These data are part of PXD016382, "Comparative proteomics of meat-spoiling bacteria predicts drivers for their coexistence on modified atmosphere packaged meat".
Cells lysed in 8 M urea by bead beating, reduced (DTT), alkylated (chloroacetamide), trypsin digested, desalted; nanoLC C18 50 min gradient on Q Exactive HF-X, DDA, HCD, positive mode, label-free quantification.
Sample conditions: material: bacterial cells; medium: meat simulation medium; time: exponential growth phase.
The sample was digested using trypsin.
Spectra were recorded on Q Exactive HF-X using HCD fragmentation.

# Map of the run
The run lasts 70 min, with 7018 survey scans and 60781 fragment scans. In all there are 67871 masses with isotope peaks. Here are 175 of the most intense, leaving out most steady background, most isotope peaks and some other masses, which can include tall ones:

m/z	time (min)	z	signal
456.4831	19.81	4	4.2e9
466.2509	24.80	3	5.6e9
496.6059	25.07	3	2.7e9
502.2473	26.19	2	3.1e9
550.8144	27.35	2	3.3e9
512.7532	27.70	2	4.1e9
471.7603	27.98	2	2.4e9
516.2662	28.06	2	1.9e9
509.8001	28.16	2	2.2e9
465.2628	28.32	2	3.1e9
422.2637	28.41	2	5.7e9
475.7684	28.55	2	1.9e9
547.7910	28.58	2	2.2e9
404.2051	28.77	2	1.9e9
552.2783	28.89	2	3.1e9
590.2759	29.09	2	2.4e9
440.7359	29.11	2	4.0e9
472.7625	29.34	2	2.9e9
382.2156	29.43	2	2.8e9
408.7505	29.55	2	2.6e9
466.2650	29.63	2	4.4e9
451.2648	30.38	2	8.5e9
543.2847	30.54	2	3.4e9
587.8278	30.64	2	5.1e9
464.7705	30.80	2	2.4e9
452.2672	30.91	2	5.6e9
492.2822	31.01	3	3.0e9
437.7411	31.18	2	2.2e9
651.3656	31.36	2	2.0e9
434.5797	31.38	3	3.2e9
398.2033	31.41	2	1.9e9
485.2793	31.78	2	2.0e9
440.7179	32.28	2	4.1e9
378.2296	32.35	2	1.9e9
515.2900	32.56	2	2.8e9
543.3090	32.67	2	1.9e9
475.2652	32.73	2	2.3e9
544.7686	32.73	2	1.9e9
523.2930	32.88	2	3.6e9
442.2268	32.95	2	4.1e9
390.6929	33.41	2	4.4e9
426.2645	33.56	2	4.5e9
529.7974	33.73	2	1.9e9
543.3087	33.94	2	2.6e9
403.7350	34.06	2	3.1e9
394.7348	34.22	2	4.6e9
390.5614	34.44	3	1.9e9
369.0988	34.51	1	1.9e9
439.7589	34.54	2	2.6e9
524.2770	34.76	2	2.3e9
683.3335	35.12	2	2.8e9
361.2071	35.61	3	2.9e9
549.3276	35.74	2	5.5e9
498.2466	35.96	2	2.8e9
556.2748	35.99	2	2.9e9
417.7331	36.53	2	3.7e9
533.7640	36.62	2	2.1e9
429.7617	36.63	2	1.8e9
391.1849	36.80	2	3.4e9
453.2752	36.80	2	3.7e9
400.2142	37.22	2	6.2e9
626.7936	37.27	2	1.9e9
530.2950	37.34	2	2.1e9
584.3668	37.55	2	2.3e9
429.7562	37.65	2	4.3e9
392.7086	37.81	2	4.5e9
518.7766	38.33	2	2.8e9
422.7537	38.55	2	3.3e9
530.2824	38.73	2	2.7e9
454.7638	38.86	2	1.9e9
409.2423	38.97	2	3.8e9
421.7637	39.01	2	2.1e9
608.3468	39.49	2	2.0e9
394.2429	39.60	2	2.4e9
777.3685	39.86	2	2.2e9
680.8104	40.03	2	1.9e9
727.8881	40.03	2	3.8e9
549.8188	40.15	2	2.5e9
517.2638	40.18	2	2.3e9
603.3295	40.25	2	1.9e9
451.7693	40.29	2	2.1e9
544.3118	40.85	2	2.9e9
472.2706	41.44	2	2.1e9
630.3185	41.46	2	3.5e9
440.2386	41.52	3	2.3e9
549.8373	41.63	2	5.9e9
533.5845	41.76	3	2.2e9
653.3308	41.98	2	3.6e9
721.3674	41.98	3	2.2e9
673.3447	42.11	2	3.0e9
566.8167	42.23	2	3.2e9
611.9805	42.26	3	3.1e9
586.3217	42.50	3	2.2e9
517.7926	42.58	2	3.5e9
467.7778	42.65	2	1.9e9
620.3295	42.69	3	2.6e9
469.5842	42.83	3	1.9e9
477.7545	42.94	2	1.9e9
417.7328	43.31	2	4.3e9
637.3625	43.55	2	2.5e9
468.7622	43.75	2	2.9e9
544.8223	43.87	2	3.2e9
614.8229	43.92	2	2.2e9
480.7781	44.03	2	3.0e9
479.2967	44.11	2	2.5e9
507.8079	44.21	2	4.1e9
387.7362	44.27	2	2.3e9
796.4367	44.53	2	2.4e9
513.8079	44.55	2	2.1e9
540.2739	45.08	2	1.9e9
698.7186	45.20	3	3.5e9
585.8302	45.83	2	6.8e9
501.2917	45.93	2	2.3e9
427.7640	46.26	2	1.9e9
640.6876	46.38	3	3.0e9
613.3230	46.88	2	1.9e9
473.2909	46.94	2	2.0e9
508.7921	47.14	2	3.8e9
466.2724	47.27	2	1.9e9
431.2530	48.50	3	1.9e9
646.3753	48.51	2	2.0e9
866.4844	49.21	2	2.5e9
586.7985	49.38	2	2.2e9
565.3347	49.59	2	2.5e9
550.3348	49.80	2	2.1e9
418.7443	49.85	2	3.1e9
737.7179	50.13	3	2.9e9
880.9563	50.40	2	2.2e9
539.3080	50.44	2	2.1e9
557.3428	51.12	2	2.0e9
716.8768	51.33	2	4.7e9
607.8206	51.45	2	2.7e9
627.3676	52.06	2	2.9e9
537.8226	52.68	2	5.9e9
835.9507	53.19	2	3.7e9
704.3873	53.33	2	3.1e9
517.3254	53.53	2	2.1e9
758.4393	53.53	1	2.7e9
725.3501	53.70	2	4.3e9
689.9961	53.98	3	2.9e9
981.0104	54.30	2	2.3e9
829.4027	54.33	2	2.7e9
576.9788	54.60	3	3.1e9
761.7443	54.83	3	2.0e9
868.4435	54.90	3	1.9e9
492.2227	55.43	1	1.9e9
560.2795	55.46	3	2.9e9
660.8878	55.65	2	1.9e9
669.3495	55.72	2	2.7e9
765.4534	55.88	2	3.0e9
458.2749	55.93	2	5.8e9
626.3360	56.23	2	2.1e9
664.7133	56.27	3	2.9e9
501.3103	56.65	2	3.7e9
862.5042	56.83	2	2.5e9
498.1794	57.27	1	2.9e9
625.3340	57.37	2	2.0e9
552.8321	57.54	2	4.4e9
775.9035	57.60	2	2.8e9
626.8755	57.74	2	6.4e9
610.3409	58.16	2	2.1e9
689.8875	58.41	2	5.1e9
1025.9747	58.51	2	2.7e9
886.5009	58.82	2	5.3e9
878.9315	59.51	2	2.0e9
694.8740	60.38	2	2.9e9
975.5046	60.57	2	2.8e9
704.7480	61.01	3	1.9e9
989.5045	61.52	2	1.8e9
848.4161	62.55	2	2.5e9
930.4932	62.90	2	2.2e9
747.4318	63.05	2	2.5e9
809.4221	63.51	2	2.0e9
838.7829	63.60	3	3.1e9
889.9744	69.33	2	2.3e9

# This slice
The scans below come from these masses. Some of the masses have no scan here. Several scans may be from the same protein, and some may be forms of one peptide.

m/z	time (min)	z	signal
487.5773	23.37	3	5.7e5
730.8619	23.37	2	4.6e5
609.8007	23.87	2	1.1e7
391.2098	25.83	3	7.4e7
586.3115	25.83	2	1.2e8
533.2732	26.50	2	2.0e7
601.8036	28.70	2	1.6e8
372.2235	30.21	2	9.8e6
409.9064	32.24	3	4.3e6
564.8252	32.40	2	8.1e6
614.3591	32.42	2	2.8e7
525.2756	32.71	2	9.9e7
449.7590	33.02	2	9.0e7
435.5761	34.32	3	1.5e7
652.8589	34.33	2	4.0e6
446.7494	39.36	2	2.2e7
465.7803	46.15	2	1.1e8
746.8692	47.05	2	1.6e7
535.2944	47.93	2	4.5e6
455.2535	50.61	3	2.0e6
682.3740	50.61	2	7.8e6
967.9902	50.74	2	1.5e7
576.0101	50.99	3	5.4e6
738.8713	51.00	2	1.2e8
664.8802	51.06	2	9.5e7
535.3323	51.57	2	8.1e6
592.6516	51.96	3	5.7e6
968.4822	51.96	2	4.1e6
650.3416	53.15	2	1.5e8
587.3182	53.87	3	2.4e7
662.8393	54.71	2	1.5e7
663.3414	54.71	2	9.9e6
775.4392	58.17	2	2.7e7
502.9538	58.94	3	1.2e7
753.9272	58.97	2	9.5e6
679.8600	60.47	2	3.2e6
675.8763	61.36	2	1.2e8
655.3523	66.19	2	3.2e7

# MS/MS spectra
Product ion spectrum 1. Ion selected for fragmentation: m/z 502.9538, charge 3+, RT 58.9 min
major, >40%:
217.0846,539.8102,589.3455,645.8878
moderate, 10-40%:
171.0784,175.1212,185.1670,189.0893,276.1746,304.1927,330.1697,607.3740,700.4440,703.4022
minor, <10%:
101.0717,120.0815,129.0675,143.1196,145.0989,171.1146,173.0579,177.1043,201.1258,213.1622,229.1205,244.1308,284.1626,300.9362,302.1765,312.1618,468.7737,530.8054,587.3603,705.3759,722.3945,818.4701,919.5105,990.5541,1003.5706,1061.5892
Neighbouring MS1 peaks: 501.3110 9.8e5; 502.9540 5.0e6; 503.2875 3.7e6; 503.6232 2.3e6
What it could be:
#1 TDIVAATLDYLRR (confidence 0.99)
Source protein: Aspartate--tRNA ligase (aspS, A0AB35G123)
Peak assignments:
- 175.1212: y1
- 607.3740: y4
- 304.1927: y4 2+
- 468.7737: y7 2+
- 539.8102: y9 2+
- 589.3455: y10 2+
- 645.8878: y11 2+
- 703.4022: y12 2+
- 217.0846: b2
- 330.1697: b3
- 705.3759: y5-NH3
- 919.5105: y7-NH3
- 990.5541: y8-NH3
- 1061.5892: y9-NH3
- 530.8054: y9-H2O 2+
- 312.1618: b3-H2O
- 189.0893: a2
- 302.1765: a3
- 143.1196: internal-VA-CO
- 171.1146: internal-VA
- 185.1670: internal-IV-CO
- 201.1258: internal-DI-CO
- 213.1622: internal-IV
- 229.1205: internal-DI
- 244.1308: internal-AAT

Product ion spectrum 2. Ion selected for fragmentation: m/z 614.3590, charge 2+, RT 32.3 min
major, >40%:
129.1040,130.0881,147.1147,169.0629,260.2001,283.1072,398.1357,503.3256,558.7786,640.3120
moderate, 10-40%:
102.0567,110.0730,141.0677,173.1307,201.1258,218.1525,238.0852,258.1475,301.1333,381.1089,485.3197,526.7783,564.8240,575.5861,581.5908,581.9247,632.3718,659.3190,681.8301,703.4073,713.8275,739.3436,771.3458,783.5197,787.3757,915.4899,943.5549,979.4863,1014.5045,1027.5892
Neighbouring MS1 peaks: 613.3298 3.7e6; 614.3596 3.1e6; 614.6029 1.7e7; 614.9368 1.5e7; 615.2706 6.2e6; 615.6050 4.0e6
What it could be:
#1 VTDEGLKGPIAK (confidence 0.90)
Source protein: Aspartate--tRNA ligase (aspS, A0AB35G123)
Peak assignments:
- 147.1147: y1
- 218.1525: y2
- 783.5197: y8
- 1027.5892: y10
- 564.8240: y11 2+
- 201.1258: b2
- 129.1040: y1-H2O
- 130.0881: y1-NH3
- 173.1307: a2
- 102.0567: imm(E)
Looks chimeric with: EGNDM[Oxidation]YHEM[Oxidation]AESGVLK (3+, m/z 614.60): y2 260.2001, y5 503.3256, y6 632.3718, y7 703.4073, y9 979.4863

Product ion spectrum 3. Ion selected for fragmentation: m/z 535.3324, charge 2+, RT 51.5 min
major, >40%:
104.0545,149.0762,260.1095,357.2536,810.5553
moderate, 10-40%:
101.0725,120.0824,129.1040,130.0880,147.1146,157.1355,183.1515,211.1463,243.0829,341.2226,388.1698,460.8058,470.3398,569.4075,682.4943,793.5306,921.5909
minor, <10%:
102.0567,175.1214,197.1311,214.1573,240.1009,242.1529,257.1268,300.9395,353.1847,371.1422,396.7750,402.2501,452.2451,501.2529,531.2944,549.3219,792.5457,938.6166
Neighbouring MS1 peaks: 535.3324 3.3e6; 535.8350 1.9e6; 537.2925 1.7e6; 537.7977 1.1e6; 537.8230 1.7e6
What it could be:
#1 MQQIVLPIK (confidence 0.99)
Source protein: Integrase/recombinase plasmid associated, putative (C122C_0165, A0ABP2B524)
Peak assignments:
- 147.1146: y1
- 357.2536: y3
- 470.3398: y4
- 569.4075: y5
- 682.4943: y6
- 810.5553: y7
- 938.6166: y8
- 260.1095: b2
- 388.1698: b3
- 501.2529: b4
- 129.1040: y1-H2O
- 130.0880: y1-NH3
- 793.5306: y7-NH3
- 921.5909: y8-NH3
- 243.0829: b2-NH3
- 371.1422: b3-NH3
- 183.1515: internal-LP-CO
- 211.1463: internal-LP
- 214.1573: internal-QI-CO
- 242.1529: internal-QI
- 257.1268: internal-QQ
- 341.2226: internal-QIV
- 101.0725: imm(Q)
- 104.0545: imm(M)

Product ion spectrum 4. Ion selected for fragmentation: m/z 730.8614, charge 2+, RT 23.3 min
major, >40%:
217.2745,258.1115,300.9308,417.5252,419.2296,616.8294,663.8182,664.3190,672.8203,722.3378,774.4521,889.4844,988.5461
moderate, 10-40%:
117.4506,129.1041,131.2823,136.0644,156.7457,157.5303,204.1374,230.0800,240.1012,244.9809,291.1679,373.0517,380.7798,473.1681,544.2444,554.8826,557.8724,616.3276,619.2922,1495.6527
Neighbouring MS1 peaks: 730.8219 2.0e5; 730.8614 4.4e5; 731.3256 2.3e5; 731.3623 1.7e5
What it could be:
#1 NDDQVN[Deamidated]NKIQSGK (confidence 0.95)
Source protein: Aspartate--tRNA ligase (aspS, A0AB35G123)
Peak assignments:
- 204.1374: y2
- 291.1679: y3
- 419.2296: y4
- 774.4521: y7
- 889.4844: y8
- 988.5461: y9
- 616.3276: y11 2+
- 230.0800: b2
- 473.1681: b4
- 129.1041: y1-H2O
- 722.3378: precursor-NH3 2+

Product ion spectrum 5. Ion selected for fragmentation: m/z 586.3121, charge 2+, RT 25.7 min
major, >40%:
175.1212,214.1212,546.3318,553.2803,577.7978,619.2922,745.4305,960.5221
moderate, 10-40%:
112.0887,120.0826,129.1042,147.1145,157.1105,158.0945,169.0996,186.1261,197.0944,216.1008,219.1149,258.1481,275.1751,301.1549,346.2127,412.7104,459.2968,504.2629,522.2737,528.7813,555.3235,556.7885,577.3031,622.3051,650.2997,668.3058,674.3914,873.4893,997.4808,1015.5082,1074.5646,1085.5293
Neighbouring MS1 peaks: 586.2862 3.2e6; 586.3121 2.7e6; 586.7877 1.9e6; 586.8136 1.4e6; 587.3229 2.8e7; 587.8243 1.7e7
What it could be:
#1 RPEMQQNLR (confidence 0.90)
Source protein: Aspartate--tRNA ligase (aspS, A0AB35G123)
Peak assignments:
- 175.1212: y1
- 1015.5082: y8
- 997.4808: b8
- 158.0945: y1-NH3
- 577.3031: precursor-H2O 2+
- 577.7978: precursor-NH3 2+

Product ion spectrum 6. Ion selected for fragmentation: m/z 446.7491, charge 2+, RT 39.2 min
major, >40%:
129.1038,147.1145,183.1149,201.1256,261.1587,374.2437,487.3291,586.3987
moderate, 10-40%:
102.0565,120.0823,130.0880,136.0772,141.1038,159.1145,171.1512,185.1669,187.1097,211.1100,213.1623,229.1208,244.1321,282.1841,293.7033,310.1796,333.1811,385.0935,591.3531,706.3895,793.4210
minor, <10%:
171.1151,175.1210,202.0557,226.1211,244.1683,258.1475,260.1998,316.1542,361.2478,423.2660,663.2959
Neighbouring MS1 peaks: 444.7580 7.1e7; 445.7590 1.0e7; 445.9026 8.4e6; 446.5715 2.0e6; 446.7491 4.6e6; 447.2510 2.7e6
What it could be:
#1 VSDVMTLK (confidence 0.99)
Source protein: Integrase/recombinase plasmid associated, putative (C122C_0165, A0ABP2B524)
Peak assignments:
- 147.1145: y1
- 260.1998: y2
- 361.2478: y3
- 706.3895: y6
- 793.4210: y7
- 187.1097: b2
- 129.1038: y1-H2O
- 130.0880: y1-NH3
- 159.1145: a2

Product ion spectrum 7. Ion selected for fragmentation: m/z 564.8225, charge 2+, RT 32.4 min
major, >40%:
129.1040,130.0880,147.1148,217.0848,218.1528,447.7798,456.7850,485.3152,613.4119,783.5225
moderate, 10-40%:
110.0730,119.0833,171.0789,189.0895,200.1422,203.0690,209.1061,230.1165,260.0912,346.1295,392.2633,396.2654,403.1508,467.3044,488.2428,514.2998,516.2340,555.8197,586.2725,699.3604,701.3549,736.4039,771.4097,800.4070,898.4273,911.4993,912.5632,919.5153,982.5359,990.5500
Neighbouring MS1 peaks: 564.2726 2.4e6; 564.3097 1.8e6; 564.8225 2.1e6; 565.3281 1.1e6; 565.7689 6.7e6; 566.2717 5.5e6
Against scan 2, this peptide measures about 99.07 Da lighter. The two peak together, so the shorter may have broken off the longer in the ion source. Recurring here: scan 2's y1, y2 and y8.
What it could be:
#1 TDEGLKGPIAK (confidence 0.99)
Source protein: Aspartate--tRNA ligase (aspS, A0AB35G123)
Peak assignments:
- 147.1148: y1
- 218.1528: y2
- 485.3152: y5
- 613.4119: y6
- 783.5225: y8
- 392.2633: y8 2+
- 912.5632: y9
- 456.7850: y9 2+
- 514.2998: y10 2+
- 217.0848: b2
- 346.1295: b3
- 403.1508: b4
- 516.2340: b5
- 701.3549: b7
- 911.4993: b9
- 982.5359: b10
- 129.1040: y1-H2O
- 130.0880: y1-NH3
- 200.1422: y2-H2O
- 447.7798: y9-H2O 2+
- 189.0895: a2
- 488.2428: a5
- 555.8197: precursor-H2O 2+
- 396.2654: internal-LKGP

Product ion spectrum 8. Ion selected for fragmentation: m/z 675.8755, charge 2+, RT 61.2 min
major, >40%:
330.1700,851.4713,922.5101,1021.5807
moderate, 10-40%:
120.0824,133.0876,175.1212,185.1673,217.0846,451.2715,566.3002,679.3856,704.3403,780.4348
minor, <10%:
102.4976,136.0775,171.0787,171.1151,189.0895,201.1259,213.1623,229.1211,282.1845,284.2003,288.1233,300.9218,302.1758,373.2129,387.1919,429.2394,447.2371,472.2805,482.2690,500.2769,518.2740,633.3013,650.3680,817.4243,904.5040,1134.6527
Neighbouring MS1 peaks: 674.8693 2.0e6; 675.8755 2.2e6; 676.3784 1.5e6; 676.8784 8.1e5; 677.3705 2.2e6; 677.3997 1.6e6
Compared with scan 1, the neutral mass is about 156.10 Da lighter. Shared peaks include scan 1's b2, b3 and y1. Moved by the same mass: scan 1's y4 to 451.2715 (y3 here).
What it could be:
#1 TDIVAATLDYLR (confidence 0.99)
Source protein: Aspartate--tRNA ligase (aspS, A0AB35G123)
Peak assignments:
- 175.1212: y1
- 451.2715: y3
- 566.3002: y4
- 679.3856: y5
- 780.4348: y6
- 851.4713: y7
- 922.5101: y8
- 1021.5807: y9
- 217.0846: b2
- 330.1700: b3
- 429.2394: b4
- 500.2769: b5
- 904.5040: y8-H2O
- 482.2690: b5-H2O
- 189.0895: a2
- 302.1758: a3
- 472.2805: a5
- 171.1151: internal-VA
- 185.1673: internal-IV-CO
- 201.1259: internal-DI-CO
- 213.1623: internal-IV
- 229.1211: internal-DI
- 284.2003: internal-IVA
- 136.0775: imm(Y)

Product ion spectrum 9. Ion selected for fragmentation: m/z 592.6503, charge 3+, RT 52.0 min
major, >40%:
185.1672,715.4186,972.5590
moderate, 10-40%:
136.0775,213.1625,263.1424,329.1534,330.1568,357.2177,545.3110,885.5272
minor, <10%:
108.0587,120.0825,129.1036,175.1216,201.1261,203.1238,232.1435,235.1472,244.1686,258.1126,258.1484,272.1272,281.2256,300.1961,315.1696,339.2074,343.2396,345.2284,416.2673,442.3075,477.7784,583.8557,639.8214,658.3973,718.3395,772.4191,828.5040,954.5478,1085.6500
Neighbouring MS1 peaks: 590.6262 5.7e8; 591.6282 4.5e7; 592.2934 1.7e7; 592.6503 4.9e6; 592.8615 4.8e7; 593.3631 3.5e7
What it could be:
#1 VGDLLGINYLGTHTM[Oxidation]R (confidence 0.90)
Source protein: Integrase/recombinase plasmid associated, putative (C122C_0165, A0ABP2B524)
Peak assignments:
- 175.1216: y1
- 718.3395: y6
- 639.8214: y11 2+
- 272.1272: b3
- 129.1036: a2
- 136.0775: imm(Y)

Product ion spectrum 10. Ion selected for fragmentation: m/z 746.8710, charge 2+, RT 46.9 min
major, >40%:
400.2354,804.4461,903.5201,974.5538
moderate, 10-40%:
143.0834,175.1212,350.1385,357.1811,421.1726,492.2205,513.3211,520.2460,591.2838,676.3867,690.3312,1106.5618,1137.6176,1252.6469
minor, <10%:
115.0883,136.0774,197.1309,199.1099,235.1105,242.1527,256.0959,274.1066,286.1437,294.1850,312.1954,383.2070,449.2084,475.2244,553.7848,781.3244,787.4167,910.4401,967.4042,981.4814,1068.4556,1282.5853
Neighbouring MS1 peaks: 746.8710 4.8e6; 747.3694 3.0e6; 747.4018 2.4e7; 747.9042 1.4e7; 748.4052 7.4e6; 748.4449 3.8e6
What it could be:
#1 IPTLTWQESM[Oxidation]DR (confidence 0.90)
Source protein: Aspartate--tRNA ligase (aspS, A0AB35G123)
Peak assignments:
- 175.1212: y1
- 781.3244: y6
- 967.4042: y7
- 1068.4556: y8
- 1282.5853: y10
- 690.3312: y11 2+
- 312.1954: b3
- 294.1850: b3-H2O
Looks chimeric with: AAVDYAVQYIPQR (2+, m/z 747.40): b2 143.0834, b3 242.1527, b4 357.1811, y3 400.2354, y4 513.3211, b5 520.2460, b6 591.2838, y5 676.3867, y6 804.4461, y7 903.5201, y8 974.5538, b9 981.4814, y9 1137.6176, y10 1252.6469

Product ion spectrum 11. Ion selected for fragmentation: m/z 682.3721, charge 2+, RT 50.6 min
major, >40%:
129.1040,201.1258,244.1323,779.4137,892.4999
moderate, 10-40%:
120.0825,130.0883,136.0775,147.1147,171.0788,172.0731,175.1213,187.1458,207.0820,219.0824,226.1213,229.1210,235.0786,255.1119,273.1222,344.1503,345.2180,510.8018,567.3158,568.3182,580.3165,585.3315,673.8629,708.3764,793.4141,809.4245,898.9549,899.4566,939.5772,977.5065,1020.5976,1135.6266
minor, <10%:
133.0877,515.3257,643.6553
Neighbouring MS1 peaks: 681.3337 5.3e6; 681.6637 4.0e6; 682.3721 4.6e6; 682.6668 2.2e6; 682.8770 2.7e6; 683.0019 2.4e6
What it could be:
#1 DIDKLAQYIER (confidence 0.99)
Source protein: Aspartate--tRNA ligase (aspS, A0AB35G123)
Peak assignments:
- 175.1213: y1
- 580.3165: y4
- 708.3764: y5
- 779.4137: y6
- 892.4999: y7
- 1020.5976: y8
- 510.8018: y8 2+
- 1135.6266: y9
- 568.3182: y9 2+
- 229.1210: b2
- 344.1503: b3
- 585.3315: b5
- 567.3158: b5-H2O
- 201.1258: a2
- 673.8629: precursor-NH3 2+
- 244.1323: internal-DK
- 136.0775: imm(Y)

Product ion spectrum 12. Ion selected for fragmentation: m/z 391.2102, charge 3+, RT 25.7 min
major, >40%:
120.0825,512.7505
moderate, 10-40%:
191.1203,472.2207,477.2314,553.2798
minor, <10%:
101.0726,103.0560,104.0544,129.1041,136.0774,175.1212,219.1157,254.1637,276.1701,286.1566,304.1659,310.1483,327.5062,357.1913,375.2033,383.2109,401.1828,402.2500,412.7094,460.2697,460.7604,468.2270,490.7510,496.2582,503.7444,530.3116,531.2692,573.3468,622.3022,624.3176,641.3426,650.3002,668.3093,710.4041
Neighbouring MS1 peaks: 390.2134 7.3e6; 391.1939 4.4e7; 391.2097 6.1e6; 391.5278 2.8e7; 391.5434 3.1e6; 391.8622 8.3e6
What it could be:
#1 RPEMQQNLR (confidence 0.90)
Source protein: Aspartate--tRNA ligase (aspS, A0AB35G123)
Peak assignments:
- 175.1212: y1
- 402.2500: y3
- 530.3116: y4
- 254.1637: b2
- 383.2109: b3
- 641.3426: y5-NH3
- 101.0726: imm(Q)
- 104.0544: imm(M)

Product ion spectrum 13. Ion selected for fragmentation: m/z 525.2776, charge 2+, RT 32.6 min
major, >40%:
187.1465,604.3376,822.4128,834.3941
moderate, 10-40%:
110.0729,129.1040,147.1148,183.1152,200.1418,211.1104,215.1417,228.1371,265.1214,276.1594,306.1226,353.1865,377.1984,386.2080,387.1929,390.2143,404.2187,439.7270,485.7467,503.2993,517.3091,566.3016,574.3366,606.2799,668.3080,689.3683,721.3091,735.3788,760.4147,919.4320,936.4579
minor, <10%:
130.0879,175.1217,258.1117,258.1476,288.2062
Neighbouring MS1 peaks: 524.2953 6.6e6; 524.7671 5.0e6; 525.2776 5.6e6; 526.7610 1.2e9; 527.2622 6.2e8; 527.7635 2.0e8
What it could be:
#1 INSMSIQEK (confidence 0.99)
Source protein: Aspartate--tRNA ligase (aspS, A0AB35G123)
Peak assignments:
- 147.1148: y1
- 276.1594: y2
- 404.2187: y3
- 517.3091: y4
- 604.3376: y5
- 735.3788: y6
- 822.4128: y7
- 936.4579: y8
- 228.1371: b2
- 129.1040: y1-H2O
- 130.0879: y1-NH3
- 258.1476: y2-H2O
- 386.2080: y3-H2O
- 387.1929: y3-NH3
- 919.4320: y8-NH3
- 211.1104: b2-NH3
- 200.1418: a2

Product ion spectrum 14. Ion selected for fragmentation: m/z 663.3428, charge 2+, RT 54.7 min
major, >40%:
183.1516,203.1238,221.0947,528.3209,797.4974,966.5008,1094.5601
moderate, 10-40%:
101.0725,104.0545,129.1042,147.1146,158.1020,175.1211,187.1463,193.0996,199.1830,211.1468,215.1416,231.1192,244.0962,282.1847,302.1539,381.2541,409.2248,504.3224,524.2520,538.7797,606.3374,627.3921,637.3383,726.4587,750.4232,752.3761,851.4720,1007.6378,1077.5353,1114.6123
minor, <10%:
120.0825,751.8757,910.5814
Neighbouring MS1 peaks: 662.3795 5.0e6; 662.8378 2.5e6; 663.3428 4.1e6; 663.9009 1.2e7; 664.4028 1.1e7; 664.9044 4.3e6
What it could be:
#1 MVQDTLLDSFR as its M+1 isotope (confidence 0.99)
Source protein: Integrase/recombinase plasmid associated, putative (C122C_0165, A0ABP2B524)
Peak assignments:
- 175.1211: y1
- 409.2248: y3
- 524.2520: y4
- 637.3383: y5
- 750.4232: y6
- 851.4720: y7
- 966.5008: y8
- 1094.5601: y9
- 231.1192: b2
- 1077.5353: y9-NH3
- 538.7797: y9-H2O 2+
- 203.1238: a2
- 187.1463: internal-TL-CO
- 215.1416: internal-TL
- 244.0962: internal-QD
- 101.0725: imm(Q)
- 104.0545: imm(M)
- 120.0825: imm(F)

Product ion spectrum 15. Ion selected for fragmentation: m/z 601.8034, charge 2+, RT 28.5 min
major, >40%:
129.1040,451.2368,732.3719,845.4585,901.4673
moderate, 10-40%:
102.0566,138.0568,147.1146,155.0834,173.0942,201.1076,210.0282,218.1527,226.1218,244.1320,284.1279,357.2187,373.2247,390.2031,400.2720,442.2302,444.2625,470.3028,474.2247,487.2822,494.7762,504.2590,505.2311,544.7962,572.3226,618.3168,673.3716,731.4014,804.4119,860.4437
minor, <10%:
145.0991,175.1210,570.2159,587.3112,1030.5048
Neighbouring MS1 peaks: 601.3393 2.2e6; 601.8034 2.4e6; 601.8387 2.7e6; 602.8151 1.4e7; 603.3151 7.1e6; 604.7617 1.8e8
What it could be:
#1 ATEPMTQAPTR (confidence 0.99)
Source protein: Aspartate--tRNA ligase (aspS, A0AB35G123)
Peak assignments:
- 175.1210: y1
- 373.2247: y3
- 444.2625: y4
- 572.3226: y5
- 673.3716: y6
- 804.4119: y7
- 901.4673: y8
- 451.2368: y8 2+
- 1030.5048: y9
- 173.0942: b2
- 442.2302: y8-H2O 2+
- 155.0834: b2-H2O
- 284.1279: b3-H2O
- 145.0991: a2
- 102.0566: imm(E)

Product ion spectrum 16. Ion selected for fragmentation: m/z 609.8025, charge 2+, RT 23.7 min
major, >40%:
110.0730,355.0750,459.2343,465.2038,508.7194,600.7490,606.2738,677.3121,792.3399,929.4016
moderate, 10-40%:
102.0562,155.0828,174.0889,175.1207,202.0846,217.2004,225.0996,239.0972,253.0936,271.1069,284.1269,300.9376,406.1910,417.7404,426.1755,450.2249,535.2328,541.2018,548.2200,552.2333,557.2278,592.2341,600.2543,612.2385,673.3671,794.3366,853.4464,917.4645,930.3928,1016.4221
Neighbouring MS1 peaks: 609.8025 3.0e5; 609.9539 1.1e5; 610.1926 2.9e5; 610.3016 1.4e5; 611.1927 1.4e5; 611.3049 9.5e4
Relative to scan 15, this peptide measures about 16.00 Da heavier. The peaks in common include scan 15's y1 and y6. Shifted by that mass, divided by the ion's charge: scan 15's y8 to 917.4645, y8 2+ to 459.2343.
What it could be:
#1 ATEPM[Oxidation]TQAPTR (confidence 0.90)
Source protein: Aspartate--tRNA ligase (aspS, A0AB35G123)
Peak assignments:
- 175.1207: y1
- 673.3671: y6
- 917.4645: y8
- 459.2343: y8 2+
- 450.2249: y8-H2O 2+
- 155.0828: b2-H2O
- 284.1269: b3-H2O
- 102.0562: imm(E)

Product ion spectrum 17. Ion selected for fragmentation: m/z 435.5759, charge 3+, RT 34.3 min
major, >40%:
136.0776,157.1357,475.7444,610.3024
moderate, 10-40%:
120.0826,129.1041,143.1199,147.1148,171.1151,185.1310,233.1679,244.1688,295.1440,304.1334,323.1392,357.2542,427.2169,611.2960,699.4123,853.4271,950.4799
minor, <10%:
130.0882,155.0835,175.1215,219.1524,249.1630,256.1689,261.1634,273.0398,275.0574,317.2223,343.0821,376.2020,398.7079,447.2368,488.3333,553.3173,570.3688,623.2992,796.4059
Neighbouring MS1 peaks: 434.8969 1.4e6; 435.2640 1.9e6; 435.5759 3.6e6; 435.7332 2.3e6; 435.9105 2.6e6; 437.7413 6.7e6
What it could be:
#1 AIAVPGGADKYSR (confidence 0.99)
Source protein: Aspartate--tRNA ligase (aspS, A0AB35G123)
Peak assignments:
- 175.1215: y1
- 553.3173: y4
- 796.4059: y7
- 398.7079: y7 2+
- 853.4271: y8
- 427.2169: y8 2+
- 950.4799: y9
- 475.7444: y9 2+
- 185.1310: b2
- 256.1689: b3
- 157.1357: a2
- 143.1199: internal-AV-CO
- 155.0835: internal-PG
- 171.1151: internal-AV
- 136.0776: imm(Y)

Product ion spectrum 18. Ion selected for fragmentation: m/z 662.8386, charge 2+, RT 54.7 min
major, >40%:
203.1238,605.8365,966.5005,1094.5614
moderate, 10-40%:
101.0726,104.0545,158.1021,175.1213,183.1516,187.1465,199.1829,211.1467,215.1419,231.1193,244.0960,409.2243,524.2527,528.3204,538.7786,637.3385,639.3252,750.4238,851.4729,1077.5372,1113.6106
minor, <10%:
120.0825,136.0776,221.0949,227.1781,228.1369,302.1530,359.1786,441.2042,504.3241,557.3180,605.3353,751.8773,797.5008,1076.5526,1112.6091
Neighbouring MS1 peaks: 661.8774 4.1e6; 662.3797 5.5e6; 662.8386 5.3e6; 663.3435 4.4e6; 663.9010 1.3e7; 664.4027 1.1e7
What it could be:
#1 MVQDTLLDSFR (confidence 0.99)
Source protein: Integrase/recombinase plasmid associated, putative (C122C_0165, A0ABP2B524)
Peak assignments:
- 175.1213: y1
- 409.2243: y3
- 524.2527: y4
- 637.3385: y5
- 750.4238: y6
- 851.4729: y7
- 966.5005: y8
- 1094.5614: y9
- 231.1193: b2
- 359.1786: b3
- 1076.5526: y9-H2O
- 1077.5372: y9-NH3
- 538.7786: y9-H2O 2+
- 203.1238: a2
- 187.1465: internal-TL-CO
- 199.1829: internal-LL-CO
- 215.1419: internal-TL
- 227.1781: internal-LL
- 228.1369: internal-VQ
- 244.0960: internal-QD
- 101.0726: imm(Q)
- 104.0545: imm(M)
- 120.0825: imm(F)

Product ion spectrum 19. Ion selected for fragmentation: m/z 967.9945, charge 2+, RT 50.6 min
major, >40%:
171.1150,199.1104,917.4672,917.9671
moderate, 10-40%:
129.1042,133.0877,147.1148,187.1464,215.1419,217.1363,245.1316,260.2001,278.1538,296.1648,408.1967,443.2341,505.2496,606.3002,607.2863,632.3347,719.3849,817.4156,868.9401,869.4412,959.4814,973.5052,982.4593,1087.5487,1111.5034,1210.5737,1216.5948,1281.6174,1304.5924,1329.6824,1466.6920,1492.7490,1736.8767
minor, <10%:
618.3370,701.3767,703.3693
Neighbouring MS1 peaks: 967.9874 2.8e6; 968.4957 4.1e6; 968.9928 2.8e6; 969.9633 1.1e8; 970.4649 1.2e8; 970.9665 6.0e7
What it could be:
#1 TPPFYIENGVNANEELK (confidence 0.99)
Source protein: Aspartate--tRNA ligase (aspS, A0AB35G123)
Peak assignments:
- 147.1148: y1
- 260.2001: y2
- 632.3347: y5
- 703.3693: y6
- 817.4156: y7
- 973.5052: y9
- 1087.5487: y10
- 1216.5948: y11
- 1329.6824: y12
- 1492.7490: y13
- 1736.8767: y15
- 868.9401: y15 2+
- 917.4672: y16 2+
- 199.1104: b2
- 296.1648: b3
- 443.2341: b4
- 606.3002: b5
- 719.3849: b6
- 129.1042: y1-H2O
- 278.1538: b3-H2O
- 701.3767: b6-H2O
- 171.1150: a2
- 959.4814: precursor-NH3 2+
- 217.1363: internal-PF-CO
- 245.1316: internal-PF
- 408.1967: internal-PFY
- 505.2496: internal-PPFY
- 618.3370: internal-PPFYI
- 869.4412: y15 2+ 13C
- 917.9671: y16 2+ 13C

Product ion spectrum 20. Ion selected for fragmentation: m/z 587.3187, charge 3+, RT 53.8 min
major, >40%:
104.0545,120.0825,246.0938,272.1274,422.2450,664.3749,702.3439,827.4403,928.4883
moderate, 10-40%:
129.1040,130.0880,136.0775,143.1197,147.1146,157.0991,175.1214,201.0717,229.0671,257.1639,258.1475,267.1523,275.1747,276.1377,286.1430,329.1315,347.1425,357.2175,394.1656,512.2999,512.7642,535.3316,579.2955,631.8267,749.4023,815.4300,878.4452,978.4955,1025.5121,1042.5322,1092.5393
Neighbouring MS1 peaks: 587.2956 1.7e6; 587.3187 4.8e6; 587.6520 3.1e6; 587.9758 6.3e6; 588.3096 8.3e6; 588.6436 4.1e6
Against scan 9, the neutral mass is about 15.99 Da lighter. The peaks in common include that scan's b3 and y1. Shifted by that mass, divided by the ion's charge: scan 9's y6 to 702.3439, y11 2+ to 631.8267.
What it could be:
#1 VGDLLGINYLGTHTMR (confidence 0.99)
Source protein: Integrase/recombinase plasmid associated, putative (C122C_0165, A0ABP2B524)
Peak assignments:
- 175.1214: y1
- 702.3439: y6
- 815.4300: y7
- 978.4955: y8
- 1092.5393: y9
- 631.8267: y11 2+
- 157.0991: b2
- 272.1274: b3
- 928.4883: b9-NH3
- 129.1040: a2
- 286.1430: internal-GDL
- 104.0545: imm(M)
- 136.0775: imm(Y)
Looks chimeric with: FFEGLGYSPR (2+, m/z 586.80): y5 579.2955, y7 749.4023, y8 878.4452, y9 1025.5121

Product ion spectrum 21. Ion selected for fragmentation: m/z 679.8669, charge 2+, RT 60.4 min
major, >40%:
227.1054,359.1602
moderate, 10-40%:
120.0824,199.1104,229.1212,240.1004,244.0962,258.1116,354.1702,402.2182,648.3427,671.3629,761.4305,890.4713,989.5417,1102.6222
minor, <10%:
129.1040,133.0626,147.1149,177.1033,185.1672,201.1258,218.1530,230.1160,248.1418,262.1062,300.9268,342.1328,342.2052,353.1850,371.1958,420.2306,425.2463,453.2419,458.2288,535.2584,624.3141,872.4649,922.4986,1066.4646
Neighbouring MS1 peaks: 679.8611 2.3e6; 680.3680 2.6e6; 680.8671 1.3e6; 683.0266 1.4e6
What it could be: unknown

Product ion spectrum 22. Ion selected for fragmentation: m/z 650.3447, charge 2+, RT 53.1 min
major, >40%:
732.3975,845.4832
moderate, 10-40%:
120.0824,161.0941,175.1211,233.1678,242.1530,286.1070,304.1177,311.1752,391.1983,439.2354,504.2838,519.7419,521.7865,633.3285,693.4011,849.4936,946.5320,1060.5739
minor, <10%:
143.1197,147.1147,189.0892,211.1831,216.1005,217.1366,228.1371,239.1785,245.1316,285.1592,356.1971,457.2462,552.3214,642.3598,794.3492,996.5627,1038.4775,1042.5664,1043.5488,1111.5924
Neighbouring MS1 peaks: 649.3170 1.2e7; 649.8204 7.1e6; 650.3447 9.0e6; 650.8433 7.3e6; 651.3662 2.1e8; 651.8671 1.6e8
What it could be:
#1 TSDFGVFTNAIK (confidence 0.90)
Source protein: Aspartate--tRNA ligase (aspS, A0AB35G123)
Peak assignments:
- 147.1147: y1
- 693.4011: y6
- 849.4936: y8
- 996.5627: y9
- 1111.5924: y10
- 189.0892: b2
- 304.1177: b3
- 286.1070: b3-H2O
- 161.0941: a2
- 120.0824: imm(F)

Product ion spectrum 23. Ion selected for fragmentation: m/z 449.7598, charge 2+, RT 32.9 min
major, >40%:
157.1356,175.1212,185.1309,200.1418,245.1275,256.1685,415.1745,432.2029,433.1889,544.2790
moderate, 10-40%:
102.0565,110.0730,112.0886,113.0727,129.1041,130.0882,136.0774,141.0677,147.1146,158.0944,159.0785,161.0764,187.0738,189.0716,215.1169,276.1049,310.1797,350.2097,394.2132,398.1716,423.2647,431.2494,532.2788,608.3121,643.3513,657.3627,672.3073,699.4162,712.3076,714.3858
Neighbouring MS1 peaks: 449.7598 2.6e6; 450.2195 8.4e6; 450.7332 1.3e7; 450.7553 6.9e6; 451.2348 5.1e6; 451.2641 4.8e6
Against scan 17, the neutral mass is about 406.20 Da lighter. The peaks in common include scan 17's b2 and b3. Moved by the same mass: that scan's y4 to 147.1146 (y1 here), y9 to 544.2790 (y6 here).
What it could be:
#1 AIAVPGGADK (confidence 0.90)
Source protein: Aspartate--tRNA ligase (aspS, A0AB35G123)
Peak assignments:
- 147.1146: y1
- 544.2790: y6
- 643.3513: y7
- 714.3858: y8
- 185.1309: b2
- 256.1685: b3
- 129.1041: y1-H2O
- 130.0882: y1-NH3
- 157.1356: a2
- 398.1716: internal-PGGAD

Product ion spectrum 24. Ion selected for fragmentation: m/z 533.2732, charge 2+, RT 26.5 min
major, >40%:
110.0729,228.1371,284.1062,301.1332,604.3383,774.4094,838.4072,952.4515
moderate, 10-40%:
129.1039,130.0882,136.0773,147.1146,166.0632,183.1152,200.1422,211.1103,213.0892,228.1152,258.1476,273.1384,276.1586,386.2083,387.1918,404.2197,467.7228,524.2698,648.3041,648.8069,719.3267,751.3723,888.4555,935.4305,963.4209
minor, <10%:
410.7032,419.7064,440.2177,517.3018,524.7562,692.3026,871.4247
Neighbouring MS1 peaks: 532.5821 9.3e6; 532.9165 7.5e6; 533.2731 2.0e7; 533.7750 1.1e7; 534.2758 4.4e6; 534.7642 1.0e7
Compared with scan 13, the neutral mass is about 15.99 Da heavier. Recurring here: scan 13's b2, y1, y2, y3, y4 and y5. Moved by the same mass: scan 13's y6 to 751.3723, y7 to 838.4072, y8 to 952.4515.
What it could be:
#1 INSM[Oxidation]SIQEK (confidence 0.99)
Source protein: Aspartate--tRNA ligase (aspS, A0AB35G123)
Peak assignments:
- 147.1146: y1
- 276.1586: y2
- 404.2197: y3
- 517.3018: y4
- 604.3383: y5
- 751.3723: y6
- 838.4072: y7
- 419.7064: y7 2+
- 952.4515: y8
- 228.1371: b2
- 129.1039: y1-H2O
- 130.0882: y1-NH3
- 258.1476: y2-H2O
- 386.2083: y3-H2O
- 387.1918: y3-NH3
- 774.4094: y7-CH4SO
- 410.7032: y7-H2O 2+
- 888.4555: y8-CH4SO
- 935.4305: y8-NH3
- 467.7228: y8-H2O 2+
- 211.1103: b2-NH3
- 200.1422: a2
- 524.2698: precursor-H2O 2+
- 524.7562: precursor-NH3 2+

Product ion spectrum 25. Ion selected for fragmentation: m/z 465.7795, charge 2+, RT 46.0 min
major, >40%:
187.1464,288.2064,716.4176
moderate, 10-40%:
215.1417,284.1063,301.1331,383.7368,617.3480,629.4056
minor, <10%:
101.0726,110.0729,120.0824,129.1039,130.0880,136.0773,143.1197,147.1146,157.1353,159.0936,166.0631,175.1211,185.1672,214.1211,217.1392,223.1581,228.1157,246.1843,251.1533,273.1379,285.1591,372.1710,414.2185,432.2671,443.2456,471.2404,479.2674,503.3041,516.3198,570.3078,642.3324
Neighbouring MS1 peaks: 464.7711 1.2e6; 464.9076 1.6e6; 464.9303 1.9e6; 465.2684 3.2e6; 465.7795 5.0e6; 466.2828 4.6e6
What it could be:
#1 TLVNAWVK (confidence 0.99)
Source protein: Aspartate--tRNA ligase (aspS, A0AB35G123)
Peak assignments:
- 147.1146: y1
- 246.1843: y2
- 432.2671: y3
- 503.3041: y4
- 617.3480: y5
- 716.4176: y6
- 215.1417: b2
- 129.1039: y1-H2O
- 130.0880: y1-NH3
- 187.1464: a2
- 214.1211: internal-VN
- 285.1591: internal-VNA
- 372.1710: internal-NAW
- 471.2404: internal-VNAW
- 159.0936: imm(W)

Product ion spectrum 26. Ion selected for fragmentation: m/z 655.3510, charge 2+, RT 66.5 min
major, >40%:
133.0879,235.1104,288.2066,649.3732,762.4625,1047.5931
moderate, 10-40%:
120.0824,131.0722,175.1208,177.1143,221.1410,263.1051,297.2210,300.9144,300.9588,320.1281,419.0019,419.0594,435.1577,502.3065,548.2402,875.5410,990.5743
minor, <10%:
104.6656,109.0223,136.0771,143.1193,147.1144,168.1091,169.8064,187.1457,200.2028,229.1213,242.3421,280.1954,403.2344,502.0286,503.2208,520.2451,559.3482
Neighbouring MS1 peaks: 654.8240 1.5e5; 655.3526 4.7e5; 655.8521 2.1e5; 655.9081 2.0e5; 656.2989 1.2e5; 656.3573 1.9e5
What it could be:
#1 DFGDLIFVDLR (confidence 0.99)
Source protein: Aspartate--tRNA ligase (aspS, A0AB35G123)
Peak assignments:
- 175.1208: y1
- 288.2066: y2
- 403.2344: y3
- 502.3065: y4
- 649.3732: y5
- 762.4625: y6
- 875.5410: y7
- 990.5743: y8
- 1047.5931: y9
- 263.1051: b2
- 320.1281: b3
- 435.1577: b4
- 548.2402: b5
- 235.1104: a2
- 520.2451: a5
- 229.1213: internal-DL
- 120.0824: imm(F)

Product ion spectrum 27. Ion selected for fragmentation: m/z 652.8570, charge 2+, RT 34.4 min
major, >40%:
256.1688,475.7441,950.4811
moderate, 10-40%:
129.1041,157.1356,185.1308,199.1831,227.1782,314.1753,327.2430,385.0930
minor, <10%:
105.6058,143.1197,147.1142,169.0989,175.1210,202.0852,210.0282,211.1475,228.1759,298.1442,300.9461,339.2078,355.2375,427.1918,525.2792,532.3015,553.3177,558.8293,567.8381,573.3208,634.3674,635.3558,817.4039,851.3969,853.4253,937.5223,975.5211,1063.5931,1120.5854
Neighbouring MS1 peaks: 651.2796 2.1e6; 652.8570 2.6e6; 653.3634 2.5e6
Same neutral mass as scan 17, at another charge and at about the same time. Recurring here: that scan's b2, b3, y1, y4, y8, y9 and y9 2+.
What it could be:
#1 AIAVPGGADKYSR (confidence 0.90)
Source protein: Aspartate--tRNA ligase (aspS, A0AB35G123)
Peak assignments:
- 175.1210: y1
- 553.3177: y4
- 853.4253: y8
- 950.4811: y9
- 475.7441: y9 2+
- 525.2792: y10 2+
- 1120.5854: y11
- 185.1308: b2
- 256.1688: b3
- 355.2375: b4
- 157.1356: a2
- 228.1759: a3
- 327.2430: a4

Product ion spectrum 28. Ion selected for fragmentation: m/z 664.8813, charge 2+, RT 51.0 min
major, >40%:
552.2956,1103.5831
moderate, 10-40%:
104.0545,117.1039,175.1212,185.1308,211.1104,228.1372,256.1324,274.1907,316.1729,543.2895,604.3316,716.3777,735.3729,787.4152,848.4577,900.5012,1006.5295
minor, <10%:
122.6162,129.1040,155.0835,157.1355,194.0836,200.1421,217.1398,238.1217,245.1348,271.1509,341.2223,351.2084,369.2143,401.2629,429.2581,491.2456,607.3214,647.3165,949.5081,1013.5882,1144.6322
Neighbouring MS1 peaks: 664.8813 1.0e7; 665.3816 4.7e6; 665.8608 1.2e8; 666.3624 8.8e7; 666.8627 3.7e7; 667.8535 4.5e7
What it could be:
#1 LAMLLAGQENIR (confidence 0.99)
Source protein: Aspartate--tRNA ligase (aspS, A0AB35G123)
Peak assignments:
- 175.1212: y1
- 716.3777: y6
- 787.4152: y7
- 900.5012: y8
- 1013.5882: y9
- 1144.6322: y10
- 185.1308: b2
- 316.1729: b3
- 429.2581: b4
- 157.1355: a2
- 401.2629: a4
- 104.0545: imm(M)
Looks chimeric with: VQPGTIMLNMAR (2+, m/z 665.86): b2 228.1372, y4 491.2456, y5 604.3316, y6 735.3729, y7 848.4577, y8 949.5081, y9 1006.5295, y10 1103.5831

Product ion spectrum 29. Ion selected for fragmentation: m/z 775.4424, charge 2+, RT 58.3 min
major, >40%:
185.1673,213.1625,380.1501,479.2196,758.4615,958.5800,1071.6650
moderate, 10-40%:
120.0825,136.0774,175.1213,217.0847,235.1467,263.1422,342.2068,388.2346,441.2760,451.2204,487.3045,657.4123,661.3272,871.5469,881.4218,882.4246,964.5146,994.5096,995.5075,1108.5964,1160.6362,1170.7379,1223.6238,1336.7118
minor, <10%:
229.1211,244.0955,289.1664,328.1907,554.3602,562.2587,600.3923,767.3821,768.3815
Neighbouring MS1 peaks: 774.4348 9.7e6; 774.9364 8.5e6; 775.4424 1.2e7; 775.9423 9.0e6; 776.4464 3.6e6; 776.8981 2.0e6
What it could be:
#1 SEYVISITGLVVNR (confidence 0.99)
Source protein: Aspartate--tRNA ligase (aspS, A0AB35G123)
Peak assignments:
- 175.1213: y1
- 289.1664: y2
- 388.2346: y3
- 487.3045: y4
- 600.3923: y5
- 657.4123: y6
- 758.4615: y7
- 871.5469: y8
- 958.5800: y9
- 1071.6650: y10
- 1170.7379: y11
- 217.0847: b2
- 380.1501: b3
- 479.2196: b4
- 661.3272: b6-H2O
- 235.1467: internal-YV-CO
- 263.1422: internal-YV
- 136.0774: imm(Y)
Looks chimeric with: VILDLINTSEFQR (2+, m/z 774.44): b2 213.1625, b4 441.2760, b5 554.3602, y6 767.3821, y7 881.4218, y8 994.5096

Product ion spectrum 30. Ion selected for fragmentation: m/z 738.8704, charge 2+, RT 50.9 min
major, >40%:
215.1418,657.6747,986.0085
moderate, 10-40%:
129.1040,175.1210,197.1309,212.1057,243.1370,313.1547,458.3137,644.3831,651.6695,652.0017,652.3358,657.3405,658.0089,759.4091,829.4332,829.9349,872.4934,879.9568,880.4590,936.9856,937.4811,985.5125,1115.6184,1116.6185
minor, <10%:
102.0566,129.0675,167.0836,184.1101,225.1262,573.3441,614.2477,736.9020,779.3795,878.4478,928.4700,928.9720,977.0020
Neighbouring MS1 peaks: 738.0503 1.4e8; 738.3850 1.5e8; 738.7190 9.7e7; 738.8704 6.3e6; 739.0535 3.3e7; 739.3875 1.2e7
What it could be:
#1 IPTLTWQESMDR (confidence 0.50)
#2 ITPLTWQESMDR (confidence 0.05)
The peaks leave doubt about the order of one residue pair.
Source protein: Aspartate--tRNA ligase (aspS, A0AB35G123), if the peptide is right
Peak assignments (first sequence):
- 175.1210: y1
- 102.0566: imm(E)

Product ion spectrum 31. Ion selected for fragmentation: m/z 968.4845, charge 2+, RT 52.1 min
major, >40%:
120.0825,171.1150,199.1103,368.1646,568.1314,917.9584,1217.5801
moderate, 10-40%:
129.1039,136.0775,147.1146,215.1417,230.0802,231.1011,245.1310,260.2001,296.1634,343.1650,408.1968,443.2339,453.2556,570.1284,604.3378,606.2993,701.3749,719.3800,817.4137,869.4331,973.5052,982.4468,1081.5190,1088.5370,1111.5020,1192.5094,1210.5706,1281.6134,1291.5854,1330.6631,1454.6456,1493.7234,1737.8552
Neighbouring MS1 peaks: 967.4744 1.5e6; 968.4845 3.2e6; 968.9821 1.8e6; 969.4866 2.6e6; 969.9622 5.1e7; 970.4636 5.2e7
Against scan 19, this peptide measures about 0.98 Da heavier. The peaks in common include that scan's b3, b4, b5, b6, y1, y2, y7 and y9. Moved by the same mass: scan 19's y10 to 1088.5370, y11 to 1217.5801, y12 to 1330.6631, y13 to 1493.7234, y15 to 1737.8552.
What it could be:
#1 TPPFYIEN[Deamidated]GVNANEELK (confidence 0.99)
Source protein: Aspartate--tRNA ligase (aspS, A0AB35G123)
Peak assignments:
- 147.1146: y1
- 260.2001: y2
- 817.4137: y7
- 973.5052: y9
- 1088.5370: y10
- 1217.5801: y11
- 1330.6631: y12
- 1493.7234: y13
- 1737.8552: y15
- 869.4331: y15 2+
- 917.9584: y16 2+
- 199.1103: b2
- 296.1634: b3
- 443.2339: b4
- 606.2993: b5
- 719.3800: b6
- 129.1039: y1-H2O
- 701.3749: b6-H2O
- 171.1150: a2
- 245.1310: internal-PF
- 408.1968: internal-PFY
- 120.0825: imm(F)
- 136.0775: imm(Y)

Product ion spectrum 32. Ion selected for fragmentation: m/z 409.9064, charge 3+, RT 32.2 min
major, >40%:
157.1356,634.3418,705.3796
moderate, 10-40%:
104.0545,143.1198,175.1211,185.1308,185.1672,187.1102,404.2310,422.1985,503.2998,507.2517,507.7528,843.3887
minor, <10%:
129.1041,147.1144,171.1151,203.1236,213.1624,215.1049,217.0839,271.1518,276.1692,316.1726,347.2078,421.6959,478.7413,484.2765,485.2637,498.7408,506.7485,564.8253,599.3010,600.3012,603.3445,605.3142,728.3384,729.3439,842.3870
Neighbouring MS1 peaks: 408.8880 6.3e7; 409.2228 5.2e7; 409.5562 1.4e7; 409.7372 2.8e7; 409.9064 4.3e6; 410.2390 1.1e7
What it could be:
#1 VTDEGLKGPIAK (confidence 0.60)
Source protein: Aspartate--tRNA ligase (aspS, A0AB35G123), if the peptide is right
Peak assignments:
- 147.1144: y1
- 564.8253: y11 2+
- 404.2310: precursor-NH3 3+

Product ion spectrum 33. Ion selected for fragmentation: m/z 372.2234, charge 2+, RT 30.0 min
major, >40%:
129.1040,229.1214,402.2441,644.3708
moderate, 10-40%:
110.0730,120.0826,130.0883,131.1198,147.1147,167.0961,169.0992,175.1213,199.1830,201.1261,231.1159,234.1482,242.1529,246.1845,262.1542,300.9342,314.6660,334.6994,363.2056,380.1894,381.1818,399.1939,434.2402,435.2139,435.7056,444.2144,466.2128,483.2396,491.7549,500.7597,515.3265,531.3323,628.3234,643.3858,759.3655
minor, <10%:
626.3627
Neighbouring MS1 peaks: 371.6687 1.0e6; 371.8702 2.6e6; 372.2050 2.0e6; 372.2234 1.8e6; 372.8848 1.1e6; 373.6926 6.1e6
What it could be:
#1 DLS[Dehydrated]SIVK (confidence 0.40)
#2 DLSS[Dehydrated]IVK (confidence 0.40)
#3 TAPDLVK (confidence 0.10)
Source protein: Aspartate--tRNA ligase (aspS, A0AB35G123), if the peptide is right
Peak assignments (first sequence):
- 147.1147: y1
- 246.1845: y2
- 515.3265: y5
- 229.1214: b2
- 130.0883: y1-NH3
- 201.1261: a2

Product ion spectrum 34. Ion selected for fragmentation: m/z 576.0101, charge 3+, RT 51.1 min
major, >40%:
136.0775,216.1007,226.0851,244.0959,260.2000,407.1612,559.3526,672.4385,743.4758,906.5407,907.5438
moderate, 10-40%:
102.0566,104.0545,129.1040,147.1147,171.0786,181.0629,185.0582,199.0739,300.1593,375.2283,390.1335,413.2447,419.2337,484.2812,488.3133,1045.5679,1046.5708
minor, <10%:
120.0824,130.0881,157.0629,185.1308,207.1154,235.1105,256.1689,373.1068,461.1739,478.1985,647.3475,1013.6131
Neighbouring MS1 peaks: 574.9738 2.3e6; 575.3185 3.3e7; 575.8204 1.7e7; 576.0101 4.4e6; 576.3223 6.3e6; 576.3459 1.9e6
What it could be:
#1 MQQIVLPIKDSNVLK (confidence 0.60)
Source protein: Integrase/recombinase plasmid associated, putative (C122C_0165, A0ABP2B524), if the peptide is right
Peak assignments:
- 147.1147: y1
- 260.2000: y2
- 1013.6131: y9
- 129.1040: y1-H2O
- 130.0881: y1-NH3
- 104.0545: imm(M)

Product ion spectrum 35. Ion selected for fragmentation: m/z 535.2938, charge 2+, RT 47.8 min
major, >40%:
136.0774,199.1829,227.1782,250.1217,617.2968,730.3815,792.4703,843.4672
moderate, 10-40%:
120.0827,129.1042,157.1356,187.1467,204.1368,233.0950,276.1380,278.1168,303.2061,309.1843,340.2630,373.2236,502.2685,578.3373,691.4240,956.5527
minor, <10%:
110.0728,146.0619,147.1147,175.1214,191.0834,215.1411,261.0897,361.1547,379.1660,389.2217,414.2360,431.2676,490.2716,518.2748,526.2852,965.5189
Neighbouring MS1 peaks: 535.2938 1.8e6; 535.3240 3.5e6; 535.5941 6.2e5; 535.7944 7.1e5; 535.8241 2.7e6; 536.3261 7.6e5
What it could be:
#1 NYTIFQVGK (confidence 0.99)
Source protein: Integrase/recombinase plasmid associated, putative (C122C_0165, A0ABP2B524)
Peak assignments:
- 147.1147: y1
- 204.1368: y2
- 303.2061: y3
- 431.2676: y4
- 578.3373: y5
- 691.4240: y6
- 792.4703: y7
- 278.1168: b2
- 379.1660: b3
- 129.1042: y1-H2O
- 414.2360: y4-NH3
- 261.0897: b2-NH3
- 361.1547: b3-H2O
- 250.1217: a2
- 526.2852: precursor-H2O 2+
- 389.2217: internal-IFQ
- 490.2716: internal-TIFQ
- 120.0827: imm(F)
- 136.0774: imm(Y)
Looks chimeric with: ILILDEPTR (2+, m/z 535.32): y1 175.1214, b2 227.1782, b3 340.2630, y3 373.2236, y4 502.2685, y5 617.2968, y6 730.3815, y7 843.4672, y8 956.5527

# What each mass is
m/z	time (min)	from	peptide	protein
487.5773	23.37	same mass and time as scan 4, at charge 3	NDDQVN[Deamidated]NKIQSGK	aspS
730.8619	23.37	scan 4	NDDQVN[Deamidated]NKIQSGK	aspS
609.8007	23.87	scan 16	ATEPM[Oxidation]TQAPTR	aspS
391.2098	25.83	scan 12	RPEMQQNLR	aspS
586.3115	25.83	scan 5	RPEMQQNLR	aspS
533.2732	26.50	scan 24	INSM[Oxidation]SIQEK	aspS
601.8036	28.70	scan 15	ATEPMTQAPTR	aspS
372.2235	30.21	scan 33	DLS[Dehydrated]SIVK (only a guess)	aspS, if the peptide is right
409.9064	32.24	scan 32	VTDEGLKGPIAK (uncertain)	aspS, if the peptide is right
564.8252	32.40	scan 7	TDEGLKGPIAK	aspS
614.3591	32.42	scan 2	VTDEGLKGPIAK	aspS
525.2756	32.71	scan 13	INSMSIQEK	aspS
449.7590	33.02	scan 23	AIAVPGGADK	aspS
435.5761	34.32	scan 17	AIAVPGGADKYSR	aspS
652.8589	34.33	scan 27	AIAVPGGADKYSR	aspS
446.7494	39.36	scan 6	VSDVMTLK	Integrase/recombinase plasmid associated, putative (A0ABP2B524)
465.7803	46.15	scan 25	TLVNAWVK	aspS
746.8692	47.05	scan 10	IPTLTWQESM[Oxidation]DR	aspS
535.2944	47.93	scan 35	NYTIFQVGK	Integrase/recombinase plasmid associated, putative (A0ABP2B524)
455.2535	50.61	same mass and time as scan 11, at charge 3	DIDKLAQYIER	aspS
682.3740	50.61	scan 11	DIDKLAQYIER	aspS
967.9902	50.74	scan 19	TPPFYIENGVNANEELK	aspS
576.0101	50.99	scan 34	MQQIVLPIKDSNVLK (uncertain)	Integrase/recombinase plasmid associated, putative (A0ABP2B524), if the peptide is right
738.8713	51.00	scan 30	IPTLTWQESMDR (uncertain)	aspS, if the peptide is right
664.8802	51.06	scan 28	LAMLLAGQENIR	aspS
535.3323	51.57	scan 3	MQQIVLPIK	Integrase/recombinase plasmid associated, putative (A0ABP2B524)
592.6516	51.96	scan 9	VGDLLGINYLGTHTM[Oxidation]R	Integrase/recombinase plasmid associated, putative (A0ABP2B524)
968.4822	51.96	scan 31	TPPFYIEN[Deamidated]GVNANEELK	aspS
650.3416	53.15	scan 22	TSDFGVFTNAIK	aspS
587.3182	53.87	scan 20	VGDLLGINYLGTHTMR	Integrase/recombinase plasmid associated, putative (A0ABP2B524)
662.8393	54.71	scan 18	MVQDTLLDSFR	Integrase/recombinase plasmid associated, putative (A0ABP2B524)
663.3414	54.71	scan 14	MVQDTLLDSFR as its M+1 isotope	Integrase/recombinase plasmid associated, putative (A0ABP2B524)
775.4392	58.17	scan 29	SEYVISITGLVVNR	aspS
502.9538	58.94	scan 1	TDIVAATLDYLRR	aspS
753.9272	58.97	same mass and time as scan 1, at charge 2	TDIVAATLDYLRR	aspS
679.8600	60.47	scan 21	unlabelled	-
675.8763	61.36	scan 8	TDIVAATLDYLR	aspS
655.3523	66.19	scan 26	DFGDLIFVDLR	aspS

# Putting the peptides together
- Scans 1, 2, 4, 5, 7, 8, 10, 11, 12, 13, 15, 16, 17, 19, 22, 23, 24, 25, 26, 27, 28, 29 and 31: 18 peptides of Aspartate--tRNA ligase (aspS, A0AB35G123). These scans cover residues 30-40, 66-92, 108-124, 134-142, 249-256, 272-283, 306-317, 324-336, 338-348, 359-370, 397-409, 492-500, 540-551 and 562-572 of its 588 residues. Scans 30, 32 and 33 may belong here too.
- Scans 3, 6, 9, 14, 18, 20 and 35: 5 peptides of Integrase/recombinase plasmid associated, putative (C122C_0165, A0ABP2B524). These scans cover residues 1-9, 16-26, 31-39, 45-52 and 129-144 of its 195 residues. Scan 34 may belong here too.